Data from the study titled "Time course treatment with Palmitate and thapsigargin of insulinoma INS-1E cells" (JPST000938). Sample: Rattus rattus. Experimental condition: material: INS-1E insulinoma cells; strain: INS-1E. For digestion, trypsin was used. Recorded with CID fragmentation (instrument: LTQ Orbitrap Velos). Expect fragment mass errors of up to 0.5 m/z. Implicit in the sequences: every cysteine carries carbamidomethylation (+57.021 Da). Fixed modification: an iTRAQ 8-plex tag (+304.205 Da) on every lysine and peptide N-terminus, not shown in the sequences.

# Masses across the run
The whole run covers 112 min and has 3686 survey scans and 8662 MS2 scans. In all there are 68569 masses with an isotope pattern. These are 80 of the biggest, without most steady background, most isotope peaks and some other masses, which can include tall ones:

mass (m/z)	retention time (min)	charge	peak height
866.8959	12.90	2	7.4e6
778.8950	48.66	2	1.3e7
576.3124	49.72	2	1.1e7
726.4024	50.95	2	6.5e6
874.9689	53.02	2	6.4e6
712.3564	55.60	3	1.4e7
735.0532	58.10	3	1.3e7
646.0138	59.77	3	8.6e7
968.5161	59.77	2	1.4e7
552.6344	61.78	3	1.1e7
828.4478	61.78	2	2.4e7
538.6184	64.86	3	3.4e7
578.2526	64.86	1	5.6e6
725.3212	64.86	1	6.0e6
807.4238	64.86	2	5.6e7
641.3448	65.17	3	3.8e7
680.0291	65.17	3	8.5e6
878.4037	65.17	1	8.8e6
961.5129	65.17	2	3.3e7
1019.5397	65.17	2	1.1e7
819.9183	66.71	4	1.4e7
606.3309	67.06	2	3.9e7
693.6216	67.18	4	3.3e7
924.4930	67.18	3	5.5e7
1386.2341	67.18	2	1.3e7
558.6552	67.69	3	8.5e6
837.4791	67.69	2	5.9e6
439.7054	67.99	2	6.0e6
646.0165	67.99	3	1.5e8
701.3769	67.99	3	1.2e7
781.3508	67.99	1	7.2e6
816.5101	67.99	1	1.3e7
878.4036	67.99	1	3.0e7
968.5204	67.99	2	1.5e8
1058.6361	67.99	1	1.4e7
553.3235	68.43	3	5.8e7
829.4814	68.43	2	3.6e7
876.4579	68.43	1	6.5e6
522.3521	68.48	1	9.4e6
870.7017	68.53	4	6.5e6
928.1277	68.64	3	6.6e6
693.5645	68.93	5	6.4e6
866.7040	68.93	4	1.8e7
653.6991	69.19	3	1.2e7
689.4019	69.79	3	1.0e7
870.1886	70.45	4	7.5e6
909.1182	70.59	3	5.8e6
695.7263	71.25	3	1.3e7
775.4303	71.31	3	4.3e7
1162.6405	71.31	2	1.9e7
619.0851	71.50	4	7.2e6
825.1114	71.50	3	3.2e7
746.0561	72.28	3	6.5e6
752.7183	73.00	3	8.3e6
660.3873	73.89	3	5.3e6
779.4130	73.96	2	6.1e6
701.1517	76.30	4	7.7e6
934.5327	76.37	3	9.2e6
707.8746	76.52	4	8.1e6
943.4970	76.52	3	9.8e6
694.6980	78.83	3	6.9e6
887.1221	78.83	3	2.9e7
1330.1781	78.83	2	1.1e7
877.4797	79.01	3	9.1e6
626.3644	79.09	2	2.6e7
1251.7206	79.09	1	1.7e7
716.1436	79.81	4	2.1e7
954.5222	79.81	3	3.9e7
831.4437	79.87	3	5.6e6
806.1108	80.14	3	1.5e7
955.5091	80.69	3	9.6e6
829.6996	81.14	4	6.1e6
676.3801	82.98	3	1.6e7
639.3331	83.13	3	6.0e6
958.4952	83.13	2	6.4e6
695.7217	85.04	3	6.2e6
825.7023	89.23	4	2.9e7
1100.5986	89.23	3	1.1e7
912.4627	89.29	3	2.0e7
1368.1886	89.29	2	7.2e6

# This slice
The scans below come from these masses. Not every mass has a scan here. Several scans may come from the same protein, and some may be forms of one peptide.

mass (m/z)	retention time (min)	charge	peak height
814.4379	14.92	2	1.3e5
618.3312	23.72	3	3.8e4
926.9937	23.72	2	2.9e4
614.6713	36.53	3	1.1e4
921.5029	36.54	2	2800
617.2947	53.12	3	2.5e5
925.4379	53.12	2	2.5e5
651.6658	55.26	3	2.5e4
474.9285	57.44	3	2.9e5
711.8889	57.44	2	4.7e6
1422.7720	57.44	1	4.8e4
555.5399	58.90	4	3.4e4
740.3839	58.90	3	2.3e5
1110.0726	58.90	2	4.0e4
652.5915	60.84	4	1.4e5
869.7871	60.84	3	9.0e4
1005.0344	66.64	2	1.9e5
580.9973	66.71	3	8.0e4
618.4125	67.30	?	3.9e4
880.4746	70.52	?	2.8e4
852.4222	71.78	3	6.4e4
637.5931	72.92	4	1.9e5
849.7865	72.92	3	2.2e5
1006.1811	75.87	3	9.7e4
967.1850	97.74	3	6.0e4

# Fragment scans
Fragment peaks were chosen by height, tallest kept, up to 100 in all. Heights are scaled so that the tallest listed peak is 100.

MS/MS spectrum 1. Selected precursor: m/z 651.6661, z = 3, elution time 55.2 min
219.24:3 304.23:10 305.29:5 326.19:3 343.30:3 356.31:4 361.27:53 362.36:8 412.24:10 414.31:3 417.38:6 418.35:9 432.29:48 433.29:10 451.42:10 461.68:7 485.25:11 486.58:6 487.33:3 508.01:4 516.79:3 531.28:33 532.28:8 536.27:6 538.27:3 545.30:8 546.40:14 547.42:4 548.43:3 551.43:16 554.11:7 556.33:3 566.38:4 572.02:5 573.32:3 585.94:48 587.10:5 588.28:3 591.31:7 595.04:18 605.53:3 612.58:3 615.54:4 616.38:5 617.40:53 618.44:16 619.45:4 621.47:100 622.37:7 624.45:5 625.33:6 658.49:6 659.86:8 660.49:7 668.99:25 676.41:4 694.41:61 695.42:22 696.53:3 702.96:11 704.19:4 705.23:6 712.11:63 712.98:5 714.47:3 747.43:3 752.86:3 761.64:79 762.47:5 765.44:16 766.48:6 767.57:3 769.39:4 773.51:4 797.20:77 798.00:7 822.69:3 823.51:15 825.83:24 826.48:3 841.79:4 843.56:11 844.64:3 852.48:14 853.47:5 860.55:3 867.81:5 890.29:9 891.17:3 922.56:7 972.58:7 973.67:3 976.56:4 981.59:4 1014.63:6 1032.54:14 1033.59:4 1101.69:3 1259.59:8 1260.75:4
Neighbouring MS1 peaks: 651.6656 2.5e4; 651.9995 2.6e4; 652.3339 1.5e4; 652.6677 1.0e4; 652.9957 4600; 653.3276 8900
Plausible peptides:
- LGAAPEEESAYVAGER | very strong
From: NSFL1 cofactor p47 (Nsfl1c, O35987, Rattus norvegicus)
Fragment assignments:
304.23  y_2+
361.27  y_3+
432.29  y_4+
531.28  y_5+
694.41  y_6+
765.44  y_7+
852.48  y_8+
981.59  y_9+
668.99  y_12++
418.35  b_1+
546.40  b_3+
617.40  b_4+
714.47  b_5+
843.56  b_6+
972.58  b_7+
1101.69  b_8+
551.43  b_8++
595.04  b_9++
712.11  b_11++
761.64  b_12++
797.20  b_13++
825.83  b_14++
890.29  b_15++
676.41  y_6-H2O+
747.43  y_7-H2O+
585.94  b_9-H2O++
621.47  b_10-H2O++
702.96  b_11-H2O++
362.36  y_3+ iso1
433.29  y_4+ iso1
532.28  y_5+ iso1
547.42  b_3+ iso1
618.44  b_4+ iso1
695.42  y_6+ iso1
766.48  y_7+ iso1
844.64  b_6+ iso1
853.47  y_8+ iso1
973.67  b_7+ iso1

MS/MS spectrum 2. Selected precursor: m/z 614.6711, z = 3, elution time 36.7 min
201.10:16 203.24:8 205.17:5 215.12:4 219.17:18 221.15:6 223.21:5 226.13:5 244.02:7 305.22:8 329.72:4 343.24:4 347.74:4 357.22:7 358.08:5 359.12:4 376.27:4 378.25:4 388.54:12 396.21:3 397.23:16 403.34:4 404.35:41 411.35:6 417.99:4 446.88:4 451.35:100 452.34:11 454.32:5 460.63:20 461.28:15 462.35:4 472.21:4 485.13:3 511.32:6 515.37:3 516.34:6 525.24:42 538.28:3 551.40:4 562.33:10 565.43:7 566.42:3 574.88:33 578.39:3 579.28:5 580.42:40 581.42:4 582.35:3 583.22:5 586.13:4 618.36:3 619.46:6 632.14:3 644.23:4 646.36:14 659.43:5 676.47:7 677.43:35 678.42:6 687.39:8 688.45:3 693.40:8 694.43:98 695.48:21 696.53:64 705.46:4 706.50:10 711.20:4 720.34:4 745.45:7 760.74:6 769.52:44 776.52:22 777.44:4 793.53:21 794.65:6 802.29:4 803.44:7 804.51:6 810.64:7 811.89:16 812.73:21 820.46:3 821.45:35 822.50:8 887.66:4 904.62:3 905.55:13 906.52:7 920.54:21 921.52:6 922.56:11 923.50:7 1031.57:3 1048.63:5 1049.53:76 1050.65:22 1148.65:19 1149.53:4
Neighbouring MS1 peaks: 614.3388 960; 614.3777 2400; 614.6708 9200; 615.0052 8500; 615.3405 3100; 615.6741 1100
Plausible peptides:
- VGGTSDVEVNEK | very strong
From: 60 kDa heat shock protein, mitochondrial (Hspd1, P63039, Rattus norvegicus)
Fragment assignments:
451.35  y_1+
580.42  y_2+
694.43  y_3+
793.53  y_4+
397.23  y_4++
922.56  y_5+
511.32  y_6++
404.35  b_1+
619.46  b_4+
706.50  b_5+
821.45  b_6+
920.54  b_7+
460.63  b_7++
1049.53  b_8+
525.24  b_8++
1148.65  b_9+
574.88  b_9++
696.53  b_11++
562.33  y_2-H2O+
676.47  y_3-H2O+
677.43  y_3-NH3+
776.52  y_4-NH3+
905.55  y_5-NH3+
803.44  b_6-H2O+
1031.57  b_8-H2O+
452.34  y_1+ iso1
581.42  y_2+ iso1
695.48  y_3+ iso1
777.44  y_4-NH3+ iso1
794.65  y_4+ iso1
822.50  b_6+ iso1
906.52  y_5-NH3+ iso1
921.52  b_7+ iso1
923.50  y_5+ iso1
1050.65  b_8+ iso1
1149.53  b_9+ iso1

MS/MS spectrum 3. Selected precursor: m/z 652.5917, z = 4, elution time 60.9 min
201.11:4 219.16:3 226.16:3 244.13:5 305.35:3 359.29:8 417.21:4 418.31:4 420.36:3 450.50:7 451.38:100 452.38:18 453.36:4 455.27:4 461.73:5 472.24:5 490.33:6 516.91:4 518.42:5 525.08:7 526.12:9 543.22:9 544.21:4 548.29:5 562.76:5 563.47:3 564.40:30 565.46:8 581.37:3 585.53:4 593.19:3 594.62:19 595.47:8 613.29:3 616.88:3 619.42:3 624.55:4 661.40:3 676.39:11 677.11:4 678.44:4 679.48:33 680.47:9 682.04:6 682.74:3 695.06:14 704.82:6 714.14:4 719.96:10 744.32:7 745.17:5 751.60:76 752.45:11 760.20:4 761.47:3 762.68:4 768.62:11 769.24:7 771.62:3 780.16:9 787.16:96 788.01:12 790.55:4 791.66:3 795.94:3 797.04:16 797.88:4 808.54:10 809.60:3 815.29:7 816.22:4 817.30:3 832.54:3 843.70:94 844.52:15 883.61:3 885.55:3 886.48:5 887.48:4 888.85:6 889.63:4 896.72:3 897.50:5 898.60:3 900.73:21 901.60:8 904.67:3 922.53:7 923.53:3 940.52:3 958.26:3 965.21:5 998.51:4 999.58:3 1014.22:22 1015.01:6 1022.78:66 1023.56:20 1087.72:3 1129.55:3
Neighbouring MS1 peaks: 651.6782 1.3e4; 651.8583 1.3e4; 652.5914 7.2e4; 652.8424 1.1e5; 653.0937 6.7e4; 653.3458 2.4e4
Plausible peptides:
- QDAYDGRDYIALNEDLK | very strong
From: Mature alpha chain of major histocompatibility complex class I antigen (RT1.A2(0), Q95567, Rattus norvegicus)
Fragment assignments:
451.38  y_1+
564.40  y_2+
679.48  y_3+
808.54  y_4+
922.53  y_5+
548.29  b_2+
619.42  b_3+
897.50  b_5+
695.06  b_9++
751.60  b_10++
787.16  b_11++
843.70  b_12++
900.73  b_13++
1022.78  b_15++
452.38  y_1+ iso1
565.46  y_2+ iso1
680.47  y_3+ iso1
809.60  y_4+ iso1
898.60  b_5+ iso1
923.53  y_5+ iso1

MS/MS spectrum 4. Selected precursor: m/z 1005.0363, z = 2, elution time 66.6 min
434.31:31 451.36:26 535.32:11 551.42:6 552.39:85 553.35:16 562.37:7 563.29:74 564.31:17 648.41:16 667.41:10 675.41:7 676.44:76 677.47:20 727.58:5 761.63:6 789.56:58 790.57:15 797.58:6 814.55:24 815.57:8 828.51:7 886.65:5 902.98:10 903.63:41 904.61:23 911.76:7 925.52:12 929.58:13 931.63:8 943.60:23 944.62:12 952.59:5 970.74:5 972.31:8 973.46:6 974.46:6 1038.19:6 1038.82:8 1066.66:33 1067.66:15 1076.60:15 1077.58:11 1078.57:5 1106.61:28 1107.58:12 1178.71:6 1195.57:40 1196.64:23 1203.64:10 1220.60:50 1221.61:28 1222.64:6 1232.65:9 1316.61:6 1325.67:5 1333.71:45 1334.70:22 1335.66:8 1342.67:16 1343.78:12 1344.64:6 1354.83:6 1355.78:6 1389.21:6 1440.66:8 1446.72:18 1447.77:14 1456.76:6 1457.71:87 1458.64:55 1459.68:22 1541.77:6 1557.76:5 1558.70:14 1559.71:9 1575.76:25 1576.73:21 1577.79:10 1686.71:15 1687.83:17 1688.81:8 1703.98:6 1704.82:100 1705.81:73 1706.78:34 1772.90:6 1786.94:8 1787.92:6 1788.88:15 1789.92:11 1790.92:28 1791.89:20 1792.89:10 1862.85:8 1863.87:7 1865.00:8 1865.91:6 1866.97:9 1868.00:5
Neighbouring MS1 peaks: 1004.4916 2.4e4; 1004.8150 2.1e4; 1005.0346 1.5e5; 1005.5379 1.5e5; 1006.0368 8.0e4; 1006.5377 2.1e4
Plausible peptides:
- EEIINYEFDTK | very strong
From: Histocompatibility 13 (Predicted), isoform CRA_d (Hm13, A6KHP9, Rattus norvegicus)
Fragment assignments:
451.36  y_1+
552.39  y_2+
667.41  y_3+
814.55  y_4+
943.60  y_5+
1106.61  y_6+
1220.60  y_7+
1333.71  y_8+
1446.72  y_9+
1575.76  y_10+
434.31  b_1+
563.29  b_2+
676.44  b_3+
789.56  b_4+
903.63  b_5+
1066.66  b_6+
1195.57  b_7+
1342.67  b_8+
1457.71  b_9+
1558.70  b_10+
797.58  y_4-NH3+
925.52  y_5-H2O+
1203.64  y_7-NH3+
1316.61  y_8-NH3+
1557.76  y_10-H2O+
886.65  b_5-NH3+
1178.71  b_7-NH3+
1325.67  b_8-NH3+
1440.66  b_9-NH3+
1541.77  b_10-NH3+
535.32  a_2+
648.41  a_3+
761.63  a_4+
553.35  y_2+ iso1
564.31  b_2+ iso1
677.47  b_3+ iso1
790.57  b_4+ iso1
815.57  y_4+ iso1
904.61  b_5+ iso1
944.62  y_5+ iso1
1067.66  b_6+ iso1
1107.58  y_6+ iso1
1196.64  b_7+ iso1
1221.61  y_7+ iso1
1334.70  y_8+ iso1
1343.78  b_8+ iso1
1447.77  y_9+ iso1
1458.64  b_9+ iso1
1559.71  b_10+ iso1
1576.73  y_10+ iso1

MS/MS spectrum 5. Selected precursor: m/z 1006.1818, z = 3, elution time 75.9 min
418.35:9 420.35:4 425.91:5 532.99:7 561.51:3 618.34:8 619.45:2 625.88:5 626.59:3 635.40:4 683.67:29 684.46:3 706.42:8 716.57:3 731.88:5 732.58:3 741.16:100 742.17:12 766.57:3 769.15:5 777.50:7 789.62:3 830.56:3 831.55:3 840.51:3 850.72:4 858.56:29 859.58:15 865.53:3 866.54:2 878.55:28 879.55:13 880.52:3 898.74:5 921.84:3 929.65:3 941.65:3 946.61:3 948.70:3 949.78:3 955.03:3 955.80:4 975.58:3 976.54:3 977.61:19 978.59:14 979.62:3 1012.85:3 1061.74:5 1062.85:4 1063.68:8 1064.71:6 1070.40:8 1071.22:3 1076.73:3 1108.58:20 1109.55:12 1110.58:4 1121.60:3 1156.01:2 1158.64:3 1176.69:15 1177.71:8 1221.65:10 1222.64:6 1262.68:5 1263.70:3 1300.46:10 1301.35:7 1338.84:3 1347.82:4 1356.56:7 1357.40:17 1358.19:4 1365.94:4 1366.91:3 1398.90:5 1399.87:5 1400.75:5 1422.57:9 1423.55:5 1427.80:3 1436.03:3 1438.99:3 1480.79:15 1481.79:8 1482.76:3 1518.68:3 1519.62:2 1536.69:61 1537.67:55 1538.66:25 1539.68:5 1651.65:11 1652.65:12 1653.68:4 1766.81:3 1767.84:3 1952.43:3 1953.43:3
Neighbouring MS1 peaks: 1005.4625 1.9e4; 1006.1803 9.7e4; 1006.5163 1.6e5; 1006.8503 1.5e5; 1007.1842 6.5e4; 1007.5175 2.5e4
Plausible peptides: not identified

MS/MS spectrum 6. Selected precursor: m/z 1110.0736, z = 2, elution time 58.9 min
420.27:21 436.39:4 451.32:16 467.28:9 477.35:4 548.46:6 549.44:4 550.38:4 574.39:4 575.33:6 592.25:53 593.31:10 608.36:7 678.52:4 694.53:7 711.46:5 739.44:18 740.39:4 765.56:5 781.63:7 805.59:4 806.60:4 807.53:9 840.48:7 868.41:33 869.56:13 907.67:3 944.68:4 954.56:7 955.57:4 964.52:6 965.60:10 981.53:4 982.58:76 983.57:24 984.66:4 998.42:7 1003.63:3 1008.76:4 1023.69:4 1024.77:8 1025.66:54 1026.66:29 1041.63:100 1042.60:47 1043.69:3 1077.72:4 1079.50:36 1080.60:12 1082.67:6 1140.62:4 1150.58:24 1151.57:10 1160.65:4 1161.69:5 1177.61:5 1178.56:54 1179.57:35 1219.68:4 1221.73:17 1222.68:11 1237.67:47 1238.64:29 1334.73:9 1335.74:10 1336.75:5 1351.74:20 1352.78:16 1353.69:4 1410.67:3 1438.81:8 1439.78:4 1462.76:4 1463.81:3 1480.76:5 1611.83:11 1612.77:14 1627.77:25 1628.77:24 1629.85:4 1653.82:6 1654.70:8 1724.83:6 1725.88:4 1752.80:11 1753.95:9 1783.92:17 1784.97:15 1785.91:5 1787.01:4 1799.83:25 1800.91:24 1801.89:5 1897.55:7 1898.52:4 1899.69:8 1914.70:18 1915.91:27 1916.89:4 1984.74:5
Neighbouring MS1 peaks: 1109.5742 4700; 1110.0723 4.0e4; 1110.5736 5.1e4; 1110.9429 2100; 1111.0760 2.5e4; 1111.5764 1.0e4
Plausible peptides:
- ISSFEQRLM[Oxidation]NEIEFR | strong
From: Myopalladin (Mypn, A0A0G2K046, Rattus norvegicus)
Fragment assignments:
451.32  y_3+
807.53  y_6+
954.56  y_7+
1351.74  y_10+
1480.76  y_11+
1627.77  y_12+
592.25  b_3+
739.44  b_4+
868.41  b_5+
1462.76  y_11-H2O+
1783.92  y_14-H2O+
574.39  b_3-H2O+
575.33  b_3-NH3+
477.35  a_2+
711.46  a_4+
840.48  a_5+
1237.67  a_8+
593.31  b_3+ iso1
740.39  b_4+ iso1
869.56  b_5+ iso1
955.57  y_7+ iso1
1352.78  y_10+ iso1
1463.81  y_11-H2O+ iso1
1628.77  y_12+ iso1
1784.97  y_14-H2O+ iso1

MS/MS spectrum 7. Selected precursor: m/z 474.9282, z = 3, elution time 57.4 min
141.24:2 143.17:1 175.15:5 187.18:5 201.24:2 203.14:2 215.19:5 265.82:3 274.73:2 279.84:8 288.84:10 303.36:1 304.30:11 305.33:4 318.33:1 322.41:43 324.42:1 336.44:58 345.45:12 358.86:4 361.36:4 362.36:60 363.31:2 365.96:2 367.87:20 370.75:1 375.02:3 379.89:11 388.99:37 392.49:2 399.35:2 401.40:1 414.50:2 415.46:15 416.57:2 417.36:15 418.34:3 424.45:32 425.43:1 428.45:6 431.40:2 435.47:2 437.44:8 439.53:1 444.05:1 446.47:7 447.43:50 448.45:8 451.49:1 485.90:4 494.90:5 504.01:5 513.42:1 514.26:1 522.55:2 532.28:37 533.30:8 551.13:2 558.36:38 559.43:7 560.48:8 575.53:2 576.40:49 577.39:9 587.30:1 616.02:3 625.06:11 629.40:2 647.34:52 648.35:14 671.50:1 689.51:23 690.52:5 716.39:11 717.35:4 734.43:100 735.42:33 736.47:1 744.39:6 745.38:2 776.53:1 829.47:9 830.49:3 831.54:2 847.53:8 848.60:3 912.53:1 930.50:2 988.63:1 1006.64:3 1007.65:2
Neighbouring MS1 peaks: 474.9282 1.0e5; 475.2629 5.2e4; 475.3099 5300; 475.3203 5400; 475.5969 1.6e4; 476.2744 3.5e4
Plausible peptides:
- GLTLSDDLER | very strong
From: Eukaryotic translation initiation factor 5 (Eif5, Q07205, Rattus norvegicus)
Fragment assignments:
175.15  y_1+
304.30  y_2+
417.36  y_3+
532.28  y_4+
647.34  y_5+
734.43  y_6+
367.87  y_6++
847.53  y_7+
424.45  y_7++
362.36  b_1+
576.40  b_3+
288.84  b_3++
689.51  b_4+
345.45  b_4++
776.53  b_5+
388.99  b_5++
446.47  b_6++
1006.64  b_7+
504.01  b_7++
560.48  b_8++
625.06  b_9++
716.39  y_6-H2O+
829.47  y_7-H2O+
415.46  y_7-H2O++
930.50  y_8-H2O+
558.36  b_3-H2O+
379.89  b_5-H2O++
437.44  b_6-H2O++
494.90  b_7-H2O++
616.02  b_9-H2O++
447.43  a_2+
363.31  b_1+ iso1
418.34  y_3+ iso1
533.30  y_4+ iso1
559.43  b_3-H2O+ iso1
577.39  b_3+ iso1
648.35  y_5+ iso1
690.52  b_4+ iso1
735.42  y_6+ iso1
848.60  y_7+ iso1
1007.65  b_7+ iso1

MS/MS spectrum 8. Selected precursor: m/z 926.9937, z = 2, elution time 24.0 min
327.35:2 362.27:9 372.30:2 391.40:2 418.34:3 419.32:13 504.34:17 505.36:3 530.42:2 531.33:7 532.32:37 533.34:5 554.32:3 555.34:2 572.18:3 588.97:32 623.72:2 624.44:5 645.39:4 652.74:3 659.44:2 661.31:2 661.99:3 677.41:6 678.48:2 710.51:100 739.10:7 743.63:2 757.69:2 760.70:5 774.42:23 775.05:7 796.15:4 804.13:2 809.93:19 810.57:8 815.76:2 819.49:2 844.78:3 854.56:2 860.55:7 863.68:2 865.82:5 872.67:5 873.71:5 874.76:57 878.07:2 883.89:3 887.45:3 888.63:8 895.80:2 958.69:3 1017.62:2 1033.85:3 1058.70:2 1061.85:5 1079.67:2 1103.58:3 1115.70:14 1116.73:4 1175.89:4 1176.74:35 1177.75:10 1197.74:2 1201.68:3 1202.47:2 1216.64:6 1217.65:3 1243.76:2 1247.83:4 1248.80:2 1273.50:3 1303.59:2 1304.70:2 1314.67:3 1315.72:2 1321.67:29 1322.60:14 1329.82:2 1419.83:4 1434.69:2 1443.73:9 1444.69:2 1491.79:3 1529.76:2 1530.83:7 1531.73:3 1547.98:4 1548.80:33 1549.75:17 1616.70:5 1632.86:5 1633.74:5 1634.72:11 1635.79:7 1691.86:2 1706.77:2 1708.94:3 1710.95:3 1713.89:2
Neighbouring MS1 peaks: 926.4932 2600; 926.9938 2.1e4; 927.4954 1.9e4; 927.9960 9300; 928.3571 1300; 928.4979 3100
Plausible peptides:
- GGLPKDAGDGAAES | very strong
From: Similar to human chromosome 1 open reading frame 122 (C5h1orf122, A0ABK0LUK5, Rattus norvegicus)
Fragment assignments:
677.41  y_8+
1321.67  y_11+
661.31  y_11++
1434.69  y_12+
1491.79  y_13+
362.27  b_1+
419.32  b_2+
532.32  b_3+
1061.85  b_5+
1176.74  b_6+
1247.83  b_7+
1419.83  b_9+
710.51  b_9++
1547.98  b_11+
809.93  b_12++
874.76  b_13++
1530.83  b_11-NH3+
391.40  a_2+
504.34  a_3+
774.42  b_11++ or y_9-H2O+
533.34  b_3+ iso1
678.48  y_8+ iso1
1177.75  b_6+ iso1
1248.80  b_7+ iso1
1322.60  y_11+ iso1
1531.73  b_11-NH3+ iso1

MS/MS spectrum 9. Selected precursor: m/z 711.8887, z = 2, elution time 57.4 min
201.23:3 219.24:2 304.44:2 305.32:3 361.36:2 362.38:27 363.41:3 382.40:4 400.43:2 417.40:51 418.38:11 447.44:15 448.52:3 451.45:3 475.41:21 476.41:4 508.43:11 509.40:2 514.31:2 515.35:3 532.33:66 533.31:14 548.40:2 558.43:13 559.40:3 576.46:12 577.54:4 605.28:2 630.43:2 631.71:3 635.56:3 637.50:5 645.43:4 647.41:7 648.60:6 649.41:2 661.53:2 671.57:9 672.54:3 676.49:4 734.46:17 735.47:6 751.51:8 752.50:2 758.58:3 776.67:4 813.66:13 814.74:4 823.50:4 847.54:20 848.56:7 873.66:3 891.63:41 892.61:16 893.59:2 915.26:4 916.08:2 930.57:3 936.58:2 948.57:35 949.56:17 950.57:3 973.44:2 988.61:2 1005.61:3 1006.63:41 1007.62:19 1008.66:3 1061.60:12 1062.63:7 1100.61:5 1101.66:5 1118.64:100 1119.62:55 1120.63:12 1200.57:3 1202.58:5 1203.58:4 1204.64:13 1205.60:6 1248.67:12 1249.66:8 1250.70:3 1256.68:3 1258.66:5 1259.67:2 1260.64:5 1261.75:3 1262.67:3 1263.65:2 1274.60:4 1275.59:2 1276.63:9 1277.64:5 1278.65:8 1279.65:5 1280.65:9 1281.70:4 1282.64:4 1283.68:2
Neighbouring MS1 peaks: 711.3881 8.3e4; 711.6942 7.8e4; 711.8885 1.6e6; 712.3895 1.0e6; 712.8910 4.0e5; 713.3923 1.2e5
Same neutral mass as scan 7, at another charge and at about the same time. The peaks in common include scan 7's b_3+, b_5+, b_7+, y_3+, y_4+, y_5+, y_6+ and y_7+.
Plausible peptides:
- GLTLSDDLER | very strong
From: Eukaryotic translation initiation factor 5 (Eif5, Q07205, Rattus norvegicus)
Fragment assignments:
417.40  y_3+
532.33  y_4+
647.41  y_5+
734.46  y_6+
847.54  y_7+
948.57  y_8+
1061.60  y_9+
362.38  b_1+
475.41  b_2+
576.46  b_3+
776.67  b_5+
891.63  b_6+
1006.63  b_7+
1248.67  b_9+
514.31  y_4-H2O+
515.35  y_4-NH3+
630.43  y_5-NH3+
930.57  y_8-H2O+
558.43  b_3-H2O+
671.57  b_4-H2O+
758.58  b_5-H2O+
873.66  b_6-H2O+
988.61  b_7-H2O+
1101.66  b_8-H2O+
447.44  a_2+
548.40  a_3+
661.53  a_4+
363.41  b_1+ iso1
418.38  y_3+ iso1
476.41  b_2+ iso1
533.31  y_4+ iso1
559.40  b_3-H2O+ iso1
577.54  b_3+ iso1
735.47  y_6+ iso1
848.56  y_7+ iso1
892.61  b_6+ iso1
949.56  y_8+ iso1
1007.62  b_7+ iso1
1062.63  y_9+ iso1
1249.66  b_9+ iso1

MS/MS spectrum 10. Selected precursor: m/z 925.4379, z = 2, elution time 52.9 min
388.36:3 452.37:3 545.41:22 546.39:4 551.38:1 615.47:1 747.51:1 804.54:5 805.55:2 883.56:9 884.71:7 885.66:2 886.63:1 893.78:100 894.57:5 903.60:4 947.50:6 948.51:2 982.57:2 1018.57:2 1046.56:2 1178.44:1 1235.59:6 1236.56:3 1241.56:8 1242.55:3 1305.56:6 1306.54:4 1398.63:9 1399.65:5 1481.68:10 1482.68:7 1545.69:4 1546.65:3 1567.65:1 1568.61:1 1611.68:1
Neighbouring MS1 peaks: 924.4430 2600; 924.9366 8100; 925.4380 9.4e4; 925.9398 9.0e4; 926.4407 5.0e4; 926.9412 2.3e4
Plausible peptides:
- M[Oxidation]YGCDVGSDGSLLR | very strong
From: Mature alpha chain of major histocompatibility complex class I antigen (RT1.A2(0), Q95567, Rattus norvegicus) (or a close relative)
Fragment assignments:
545.41  y_5+
903.60  y_9+
1235.59  y_12+
1398.63  y_13+
615.47  b_2+
947.50  b_5+
1046.56  b_6+
1305.56  b_9+
1545.69  b_12-NH3+
546.39  y_5+ iso1
948.51  b_5+ iso1
1236.56  y_12+ iso1
1306.54  b_9+ iso1
1399.65  y_13+ iso1
1546.65  b_12-NH3+ iso1

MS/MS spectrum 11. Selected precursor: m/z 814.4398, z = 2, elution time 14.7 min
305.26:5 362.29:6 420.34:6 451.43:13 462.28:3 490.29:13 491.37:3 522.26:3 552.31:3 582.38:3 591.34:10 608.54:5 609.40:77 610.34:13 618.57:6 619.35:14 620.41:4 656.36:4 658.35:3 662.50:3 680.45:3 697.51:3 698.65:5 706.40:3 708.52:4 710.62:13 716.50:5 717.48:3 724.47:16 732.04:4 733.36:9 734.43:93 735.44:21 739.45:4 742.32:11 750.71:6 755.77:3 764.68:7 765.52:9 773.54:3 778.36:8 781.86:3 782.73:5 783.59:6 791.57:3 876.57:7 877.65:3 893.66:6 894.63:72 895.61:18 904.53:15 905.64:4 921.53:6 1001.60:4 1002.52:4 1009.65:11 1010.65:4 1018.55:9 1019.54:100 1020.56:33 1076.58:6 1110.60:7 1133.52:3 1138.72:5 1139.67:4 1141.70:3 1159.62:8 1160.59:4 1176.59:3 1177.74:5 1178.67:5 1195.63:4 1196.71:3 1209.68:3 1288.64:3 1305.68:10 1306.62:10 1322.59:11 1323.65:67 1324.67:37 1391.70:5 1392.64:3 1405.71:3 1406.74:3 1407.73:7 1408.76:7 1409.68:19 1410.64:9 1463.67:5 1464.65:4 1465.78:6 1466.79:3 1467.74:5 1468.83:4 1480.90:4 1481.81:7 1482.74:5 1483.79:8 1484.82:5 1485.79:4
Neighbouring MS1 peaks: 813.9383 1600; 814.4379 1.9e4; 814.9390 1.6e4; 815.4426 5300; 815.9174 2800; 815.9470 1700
Plausible peptides:
- GQEN[Deamidated]GLDGTK | very strong
From: Ubiquitin associated protein 2-like (Ubap2l, A0A8I5ZUK2, Rattus norvegicus)
Fragment assignments:
451.43  y_1+
609.40  y_3+
724.47  y_4+
894.63  y_6+
1009.65  y_7+
1138.72  y_8+
362.29  b_1+
490.29  b_2+
619.35  b_3+
734.43  b_4+
791.57  b_5+
904.53  b_6+
1019.54  b_7+
1076.58  b_8+
1177.74  b_9+
716.50  b_4-H2O+
1001.60  b_7-H2O+
1002.52  b_7-NH3+
1159.62  b_9-H2O+
462.28  a_2+
591.34  a_3+ or y_3-H2O+
491.37  b_2+ iso1
610.34  y_3+ iso1
620.41  b_3+ iso1
735.44  b_4+ iso1
895.61  y_6+ iso1
905.64  b_6+ iso1
1010.65  y_7+ iso1
1020.56  b_7+ iso1
1139.67  y_8+ iso1

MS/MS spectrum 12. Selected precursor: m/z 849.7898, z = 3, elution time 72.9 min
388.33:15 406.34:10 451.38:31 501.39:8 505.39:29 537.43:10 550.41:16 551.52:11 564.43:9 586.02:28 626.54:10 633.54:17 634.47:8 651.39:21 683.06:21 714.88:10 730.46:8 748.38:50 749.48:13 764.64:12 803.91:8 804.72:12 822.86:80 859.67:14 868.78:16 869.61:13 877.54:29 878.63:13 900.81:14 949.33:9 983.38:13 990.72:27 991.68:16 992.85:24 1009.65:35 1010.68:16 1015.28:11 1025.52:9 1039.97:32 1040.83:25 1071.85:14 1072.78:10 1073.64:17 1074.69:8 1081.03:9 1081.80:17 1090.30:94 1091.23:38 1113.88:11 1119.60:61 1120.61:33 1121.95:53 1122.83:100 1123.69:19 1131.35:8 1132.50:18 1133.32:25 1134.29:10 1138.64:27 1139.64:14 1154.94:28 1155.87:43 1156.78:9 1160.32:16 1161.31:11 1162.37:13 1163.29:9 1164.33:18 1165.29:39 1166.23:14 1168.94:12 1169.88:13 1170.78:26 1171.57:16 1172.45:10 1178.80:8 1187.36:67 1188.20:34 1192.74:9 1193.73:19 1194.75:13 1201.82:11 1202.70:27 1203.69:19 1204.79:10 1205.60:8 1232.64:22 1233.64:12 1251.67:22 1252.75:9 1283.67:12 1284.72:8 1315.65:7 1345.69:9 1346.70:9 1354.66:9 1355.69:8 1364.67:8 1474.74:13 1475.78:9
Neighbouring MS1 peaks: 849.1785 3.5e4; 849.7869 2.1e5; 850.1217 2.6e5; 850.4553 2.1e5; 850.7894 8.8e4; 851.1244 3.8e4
Plausible peptides:
- TLNDELEIIEGM[Oxidation]KFDR | very strong
From: 60 kDa heat shock protein, mitochondrial (Hspd1, P63039, Rattus norvegicus)
Fragment assignments:
1073.64  y_6+
1202.70  y_7+
1315.65  y_8+
900.81  y_12++
1015.28  y_14++
1071.85  y_15++
406.34  b_1+
633.54  b_3+
748.38  b_4+
877.54  b_5+
990.72  b_6+
1119.60  b_7+
1232.64  b_8+
1345.69  b_9+
1474.74  b_10+
1187.36  b_15++
501.39  b_2-H2O+
730.46  b_4-H2O+
714.88  y_9++ or y_15+++
634.47  b_3+ iso1
749.48  b_4+ iso1
878.63  b_5+ iso1
991.68  b_6+ iso1
1074.69  y_6+ iso1
1120.61  b_7+ iso1
1203.69  y_7+ iso1
1233.64  b_8+ iso1
1346.70  b_9+ iso1
1475.78  b_10+ iso1

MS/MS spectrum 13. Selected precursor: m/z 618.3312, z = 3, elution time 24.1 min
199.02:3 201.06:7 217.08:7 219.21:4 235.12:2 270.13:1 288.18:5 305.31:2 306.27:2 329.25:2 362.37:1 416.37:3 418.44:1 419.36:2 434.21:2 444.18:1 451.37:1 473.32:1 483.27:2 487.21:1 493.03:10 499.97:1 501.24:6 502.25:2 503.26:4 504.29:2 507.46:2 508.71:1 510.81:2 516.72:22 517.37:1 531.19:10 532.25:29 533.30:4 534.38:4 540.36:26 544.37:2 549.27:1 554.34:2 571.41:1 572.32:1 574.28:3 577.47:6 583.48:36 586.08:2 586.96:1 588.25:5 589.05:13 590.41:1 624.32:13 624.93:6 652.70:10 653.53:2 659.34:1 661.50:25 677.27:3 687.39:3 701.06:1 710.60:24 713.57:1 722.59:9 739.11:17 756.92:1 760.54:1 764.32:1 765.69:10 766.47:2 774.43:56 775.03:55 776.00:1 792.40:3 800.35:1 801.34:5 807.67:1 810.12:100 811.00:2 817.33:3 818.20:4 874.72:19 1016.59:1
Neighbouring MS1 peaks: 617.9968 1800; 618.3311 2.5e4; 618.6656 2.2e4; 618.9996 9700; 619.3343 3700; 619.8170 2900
Same neutral mass as scan 8, at another charge and at about the same time. Recurring here: that scan's b_3+, b_9++, b_12++, b_13++, y_8+ and y_11++.
Plausible peptides:
- GGLPKDAGDGAAES | very strong
From: Similar to human chromosome 1 open reading frame 122 (C5h1orf122, A0ABK0LUK5, Rattus norvegicus)
Fragment assignments:
235.12  y_2+
306.27  y_3+
677.27  y_8+
792.40  y_9+
661.50  y_11++
532.25  b_3+
589.05  b_6++
624.32  b_7++
710.60  b_9++
739.11  b_10++
774.43  b_11++
810.12  b_12++
874.72  b_13++
217.08  y_2-H2O+
288.18  y_3-H2O+
588.25  y_7-H2O+
765.69  b_11-H2O++
531.19  y_6-H2O+ or b_5++
533.30  b_3+ iso1

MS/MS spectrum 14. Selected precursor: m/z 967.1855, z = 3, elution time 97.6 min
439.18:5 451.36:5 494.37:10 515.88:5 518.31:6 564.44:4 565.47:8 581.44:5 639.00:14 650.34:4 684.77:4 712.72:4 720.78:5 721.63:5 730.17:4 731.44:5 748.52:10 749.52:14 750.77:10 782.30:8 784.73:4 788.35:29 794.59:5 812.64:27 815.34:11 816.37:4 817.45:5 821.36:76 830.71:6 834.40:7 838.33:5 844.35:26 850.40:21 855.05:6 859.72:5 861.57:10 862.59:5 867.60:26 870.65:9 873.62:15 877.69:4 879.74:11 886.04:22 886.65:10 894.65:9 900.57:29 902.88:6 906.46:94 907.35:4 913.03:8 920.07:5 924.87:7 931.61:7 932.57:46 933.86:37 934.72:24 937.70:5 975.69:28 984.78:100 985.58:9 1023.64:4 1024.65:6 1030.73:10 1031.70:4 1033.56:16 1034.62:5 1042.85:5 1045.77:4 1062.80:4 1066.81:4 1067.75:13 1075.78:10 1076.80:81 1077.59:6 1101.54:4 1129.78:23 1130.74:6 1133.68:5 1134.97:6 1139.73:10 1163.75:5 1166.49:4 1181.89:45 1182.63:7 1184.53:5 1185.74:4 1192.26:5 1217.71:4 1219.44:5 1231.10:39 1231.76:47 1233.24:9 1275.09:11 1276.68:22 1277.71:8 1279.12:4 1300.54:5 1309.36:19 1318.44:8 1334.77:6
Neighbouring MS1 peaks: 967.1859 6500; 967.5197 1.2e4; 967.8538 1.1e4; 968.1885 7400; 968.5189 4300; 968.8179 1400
Plausible peptides:
- LAEVLEAVM[Oxidation]PHLDQTPSPLVSSVF | moderate
- LAEVLEAVMP[Oxidation]HLDQTPSPLVSSVF | very weak
- LAEVLEAVMPH[Oxidation]LDQTPSPLVSSVF | very weak
Same sequence; the site is what is uncertain.
From: Ubiquitin conjugation factor E4 A (Ube4a, Q6P7A2, Rattus norvegicus)
Fragment assignments, assuming the first:
439.18  y_4+
748.52  y_7+
932.57  y_9+
1033.56  y_10+
886.04  y_16++
1030.73  b_7+
1129.78  b_8+
933.86  b_14++
984.78  b_15++
1076.80  b_17++
1181.89  b_19++
1231.10  b_20++
1275.09  b_21++
817.45  y_8-H2O+
975.69  b_15-H2O++
1067.75  b_17-H2O++
1309.36  b_22-H2O++
812.64  y_15++ or b_12++
1276.68  y_12+ or b_9+
1031.70  b_7+ iso1
1034.62  y_10+ iso1
1130.74  b_8+ iso1

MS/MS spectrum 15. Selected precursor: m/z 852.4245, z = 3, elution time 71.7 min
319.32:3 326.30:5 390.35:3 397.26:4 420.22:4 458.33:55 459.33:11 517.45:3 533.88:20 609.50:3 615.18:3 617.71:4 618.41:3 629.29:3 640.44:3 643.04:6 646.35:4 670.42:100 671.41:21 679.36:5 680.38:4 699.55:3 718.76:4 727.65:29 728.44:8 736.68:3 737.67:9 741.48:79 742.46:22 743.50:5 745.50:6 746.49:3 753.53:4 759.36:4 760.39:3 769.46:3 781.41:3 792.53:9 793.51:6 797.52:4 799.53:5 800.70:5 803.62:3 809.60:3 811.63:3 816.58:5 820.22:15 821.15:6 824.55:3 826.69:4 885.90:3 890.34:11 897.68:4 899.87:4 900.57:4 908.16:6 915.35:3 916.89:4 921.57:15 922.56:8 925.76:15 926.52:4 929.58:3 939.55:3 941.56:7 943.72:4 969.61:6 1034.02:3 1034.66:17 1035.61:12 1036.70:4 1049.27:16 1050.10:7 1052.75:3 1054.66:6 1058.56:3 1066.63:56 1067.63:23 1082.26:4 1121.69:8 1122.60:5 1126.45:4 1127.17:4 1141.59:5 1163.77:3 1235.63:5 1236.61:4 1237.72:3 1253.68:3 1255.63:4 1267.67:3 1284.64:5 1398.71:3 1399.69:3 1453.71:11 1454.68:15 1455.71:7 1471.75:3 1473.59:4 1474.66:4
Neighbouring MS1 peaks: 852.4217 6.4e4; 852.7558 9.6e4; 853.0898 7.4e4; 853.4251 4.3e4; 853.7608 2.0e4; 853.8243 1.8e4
Plausible peptides:
- M[Oxidation]AGGRGAAGRGPAEPQESYSQR picked at isotope +2 | weak
From: eIF-2-alpha kinase GCN2 (Eif2ak4, D4A7V9, Rattus norvegicus), if the peptide is right
Fragment assignments:
390.35  y_3+
640.44  y_5+
769.46  y_6+
646.35  y_11++
781.41  y_14++
921.57  b_7+
820.22  b_15-H2O++
922.56  b_7+ iso1

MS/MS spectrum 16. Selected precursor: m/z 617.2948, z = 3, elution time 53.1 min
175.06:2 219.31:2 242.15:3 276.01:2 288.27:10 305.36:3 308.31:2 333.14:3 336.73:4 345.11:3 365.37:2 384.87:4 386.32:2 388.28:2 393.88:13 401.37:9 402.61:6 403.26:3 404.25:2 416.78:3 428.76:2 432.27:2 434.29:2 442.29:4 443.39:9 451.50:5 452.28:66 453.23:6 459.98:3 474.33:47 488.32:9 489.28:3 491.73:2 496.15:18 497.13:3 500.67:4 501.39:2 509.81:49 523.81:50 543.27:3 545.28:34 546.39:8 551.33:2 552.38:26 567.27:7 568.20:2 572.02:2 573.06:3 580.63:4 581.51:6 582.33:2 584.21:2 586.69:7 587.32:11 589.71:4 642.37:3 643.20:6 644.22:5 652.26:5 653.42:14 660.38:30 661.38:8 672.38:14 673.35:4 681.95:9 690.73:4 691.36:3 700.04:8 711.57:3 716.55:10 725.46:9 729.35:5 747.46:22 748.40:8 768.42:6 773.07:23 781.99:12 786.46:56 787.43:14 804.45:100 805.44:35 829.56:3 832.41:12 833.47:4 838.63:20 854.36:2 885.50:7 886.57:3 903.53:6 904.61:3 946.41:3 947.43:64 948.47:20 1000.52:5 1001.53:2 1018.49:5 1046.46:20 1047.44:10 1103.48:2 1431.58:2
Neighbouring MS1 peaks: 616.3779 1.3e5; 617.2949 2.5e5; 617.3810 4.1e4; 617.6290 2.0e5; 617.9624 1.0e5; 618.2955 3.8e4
Same neutral mass as scan 10, in a different charge state and at about the same time. The peaks in common include scan 10's b_5+, b_6+, y_5+ and y_9+.
Plausible peptides:
- M[Oxidation]YGCDVGSDGSLLR | very strong
From: Mature alpha chain of major histocompatibility complex class I antigen (RT1.A2(0), Q95567, Rattus norvegicus) (or a close relative)
Fragment assignments:
175.06  y_1+
288.27  y_2+
401.37  y_3+
488.32  y_4+
545.28  y_5+
660.38  y_6+
747.46  y_7+
804.45  y_8+
903.53  y_9+
509.81  y_10++
589.71  y_11++
700.04  y_13++
672.38  b_3+
832.41  b_4+
947.43  b_5+
474.33  b_5++
1046.46  b_6+
523.81  b_6++
1103.48  b_7+
552.38  b_7++
653.42  b_9++
681.95  b_10++
725.46  b_11++
781.99  b_12++
838.63  b_13++
642.37  y_6-H2O+
393.88  y_8-H2O++
885.50  y_9-H2O+
443.39  y_9-H2O++
1000.52  y_10-H2O+
543.27  b_7-H2O++
716.55  b_11-H2O++
773.07  b_12-H2O++
587.32  a_2+
452.28  b_1+ or y_9++
489.28  y_4+ iso1
546.39  y_5+ iso1
661.38  y_6+ iso1
673.35  b_3+ iso1
748.40  y_7+ iso1
805.44  y_8+ iso1
833.47  b_4+ iso1
886.57  y_9-H2O+ iso1
904.61  y_9+ iso1
948.47  b_5+ iso1
1047.44  b_6+ iso1

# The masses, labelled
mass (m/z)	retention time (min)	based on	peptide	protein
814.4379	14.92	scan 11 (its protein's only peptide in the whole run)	GQEN[Deamidated]GLDGTK	Ubap2l (rests on one peptide)
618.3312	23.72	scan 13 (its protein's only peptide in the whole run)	GGLPKDAGDGAAES	C5h1orf122 (rests on one peptide)
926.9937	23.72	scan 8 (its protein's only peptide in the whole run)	GGLPKDAGDGAAES	C5h1orf122 (rests on one peptide)
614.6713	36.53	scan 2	VGGTSDVEVNEK	Hspd1
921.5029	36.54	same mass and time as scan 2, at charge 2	VGGTSDVEVNEK	Hspd1
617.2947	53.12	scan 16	M[Oxidation]YGCDVGSDGSLLR	RT1.A2(0) (or a close relative)
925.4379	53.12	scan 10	M[Oxidation]YGCDVGSDGSLLR	RT1.A2(0) (or a close relative)
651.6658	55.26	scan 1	LGAAPEEESAYVAGER	Nsfl1c
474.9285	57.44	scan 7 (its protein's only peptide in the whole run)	GLTLSDDLER	Eif5 (rests on one peptide)
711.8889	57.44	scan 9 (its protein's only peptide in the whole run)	GLTLSDDLER	Eif5 (rests on one peptide)
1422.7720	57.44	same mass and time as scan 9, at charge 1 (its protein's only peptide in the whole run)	GLTLSDDLER	Eif5 (rests on one peptide)
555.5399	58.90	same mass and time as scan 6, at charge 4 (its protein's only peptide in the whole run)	ISSFEQRLM[Oxidation]NEIEFR	Mypn (rests on one peptide)
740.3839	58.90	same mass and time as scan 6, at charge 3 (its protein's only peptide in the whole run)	ISSFEQRLM[Oxidation]NEIEFR	Mypn (rests on one peptide)
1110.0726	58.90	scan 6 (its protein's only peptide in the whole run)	ISSFEQRLM[Oxidation]NEIEFR	Mypn (rests on one peptide)
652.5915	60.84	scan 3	QDAYDGRDYIALNEDLK	RT1.A2(0)
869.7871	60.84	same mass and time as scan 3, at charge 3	QDAYDGRDYIALNEDLK	RT1.A2(0)
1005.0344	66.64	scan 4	EEIINYEFDTK	Hm13
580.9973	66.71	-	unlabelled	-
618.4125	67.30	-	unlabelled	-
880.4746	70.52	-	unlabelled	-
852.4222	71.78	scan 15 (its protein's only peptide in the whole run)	M[Oxidation]AGGRGAAGRGPAEPQESYSQR picked at isotope +2 (only a guess)	Eif2ak4, if the peptide is right (rests on one peptide)
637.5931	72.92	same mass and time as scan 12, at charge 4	TLNDELEIIEGM[Oxidation]KFDR	Hspd1
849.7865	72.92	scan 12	TLNDELEIIEGM[Oxidation]KFDR	Hspd1
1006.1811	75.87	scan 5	unlabelled	-
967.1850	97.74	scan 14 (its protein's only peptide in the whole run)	LAEVLEAVM[Oxidation]PHLDQTPSPLVSSVF (site uncertain)	Ube4a (rests on one peptide)

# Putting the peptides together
- Scans 2 and 12: 2 peptides of 60 kDa heat shock protein, mitochondrial (Hspd1, P63039, Rattus norvegicus). These scans cover residues 206-221 and 406-417 of its 573 residues.
- Scans 3, 10 and 16: 2 peptides of Mature alpha chain of major histocompatibility complex class I antigen (RT1.A2(0), Q95567, Rattus norvegicus). These scans cover residues 98-111 and 115-131 of its 345 residues. 1 of the peptides could also come from a close relative.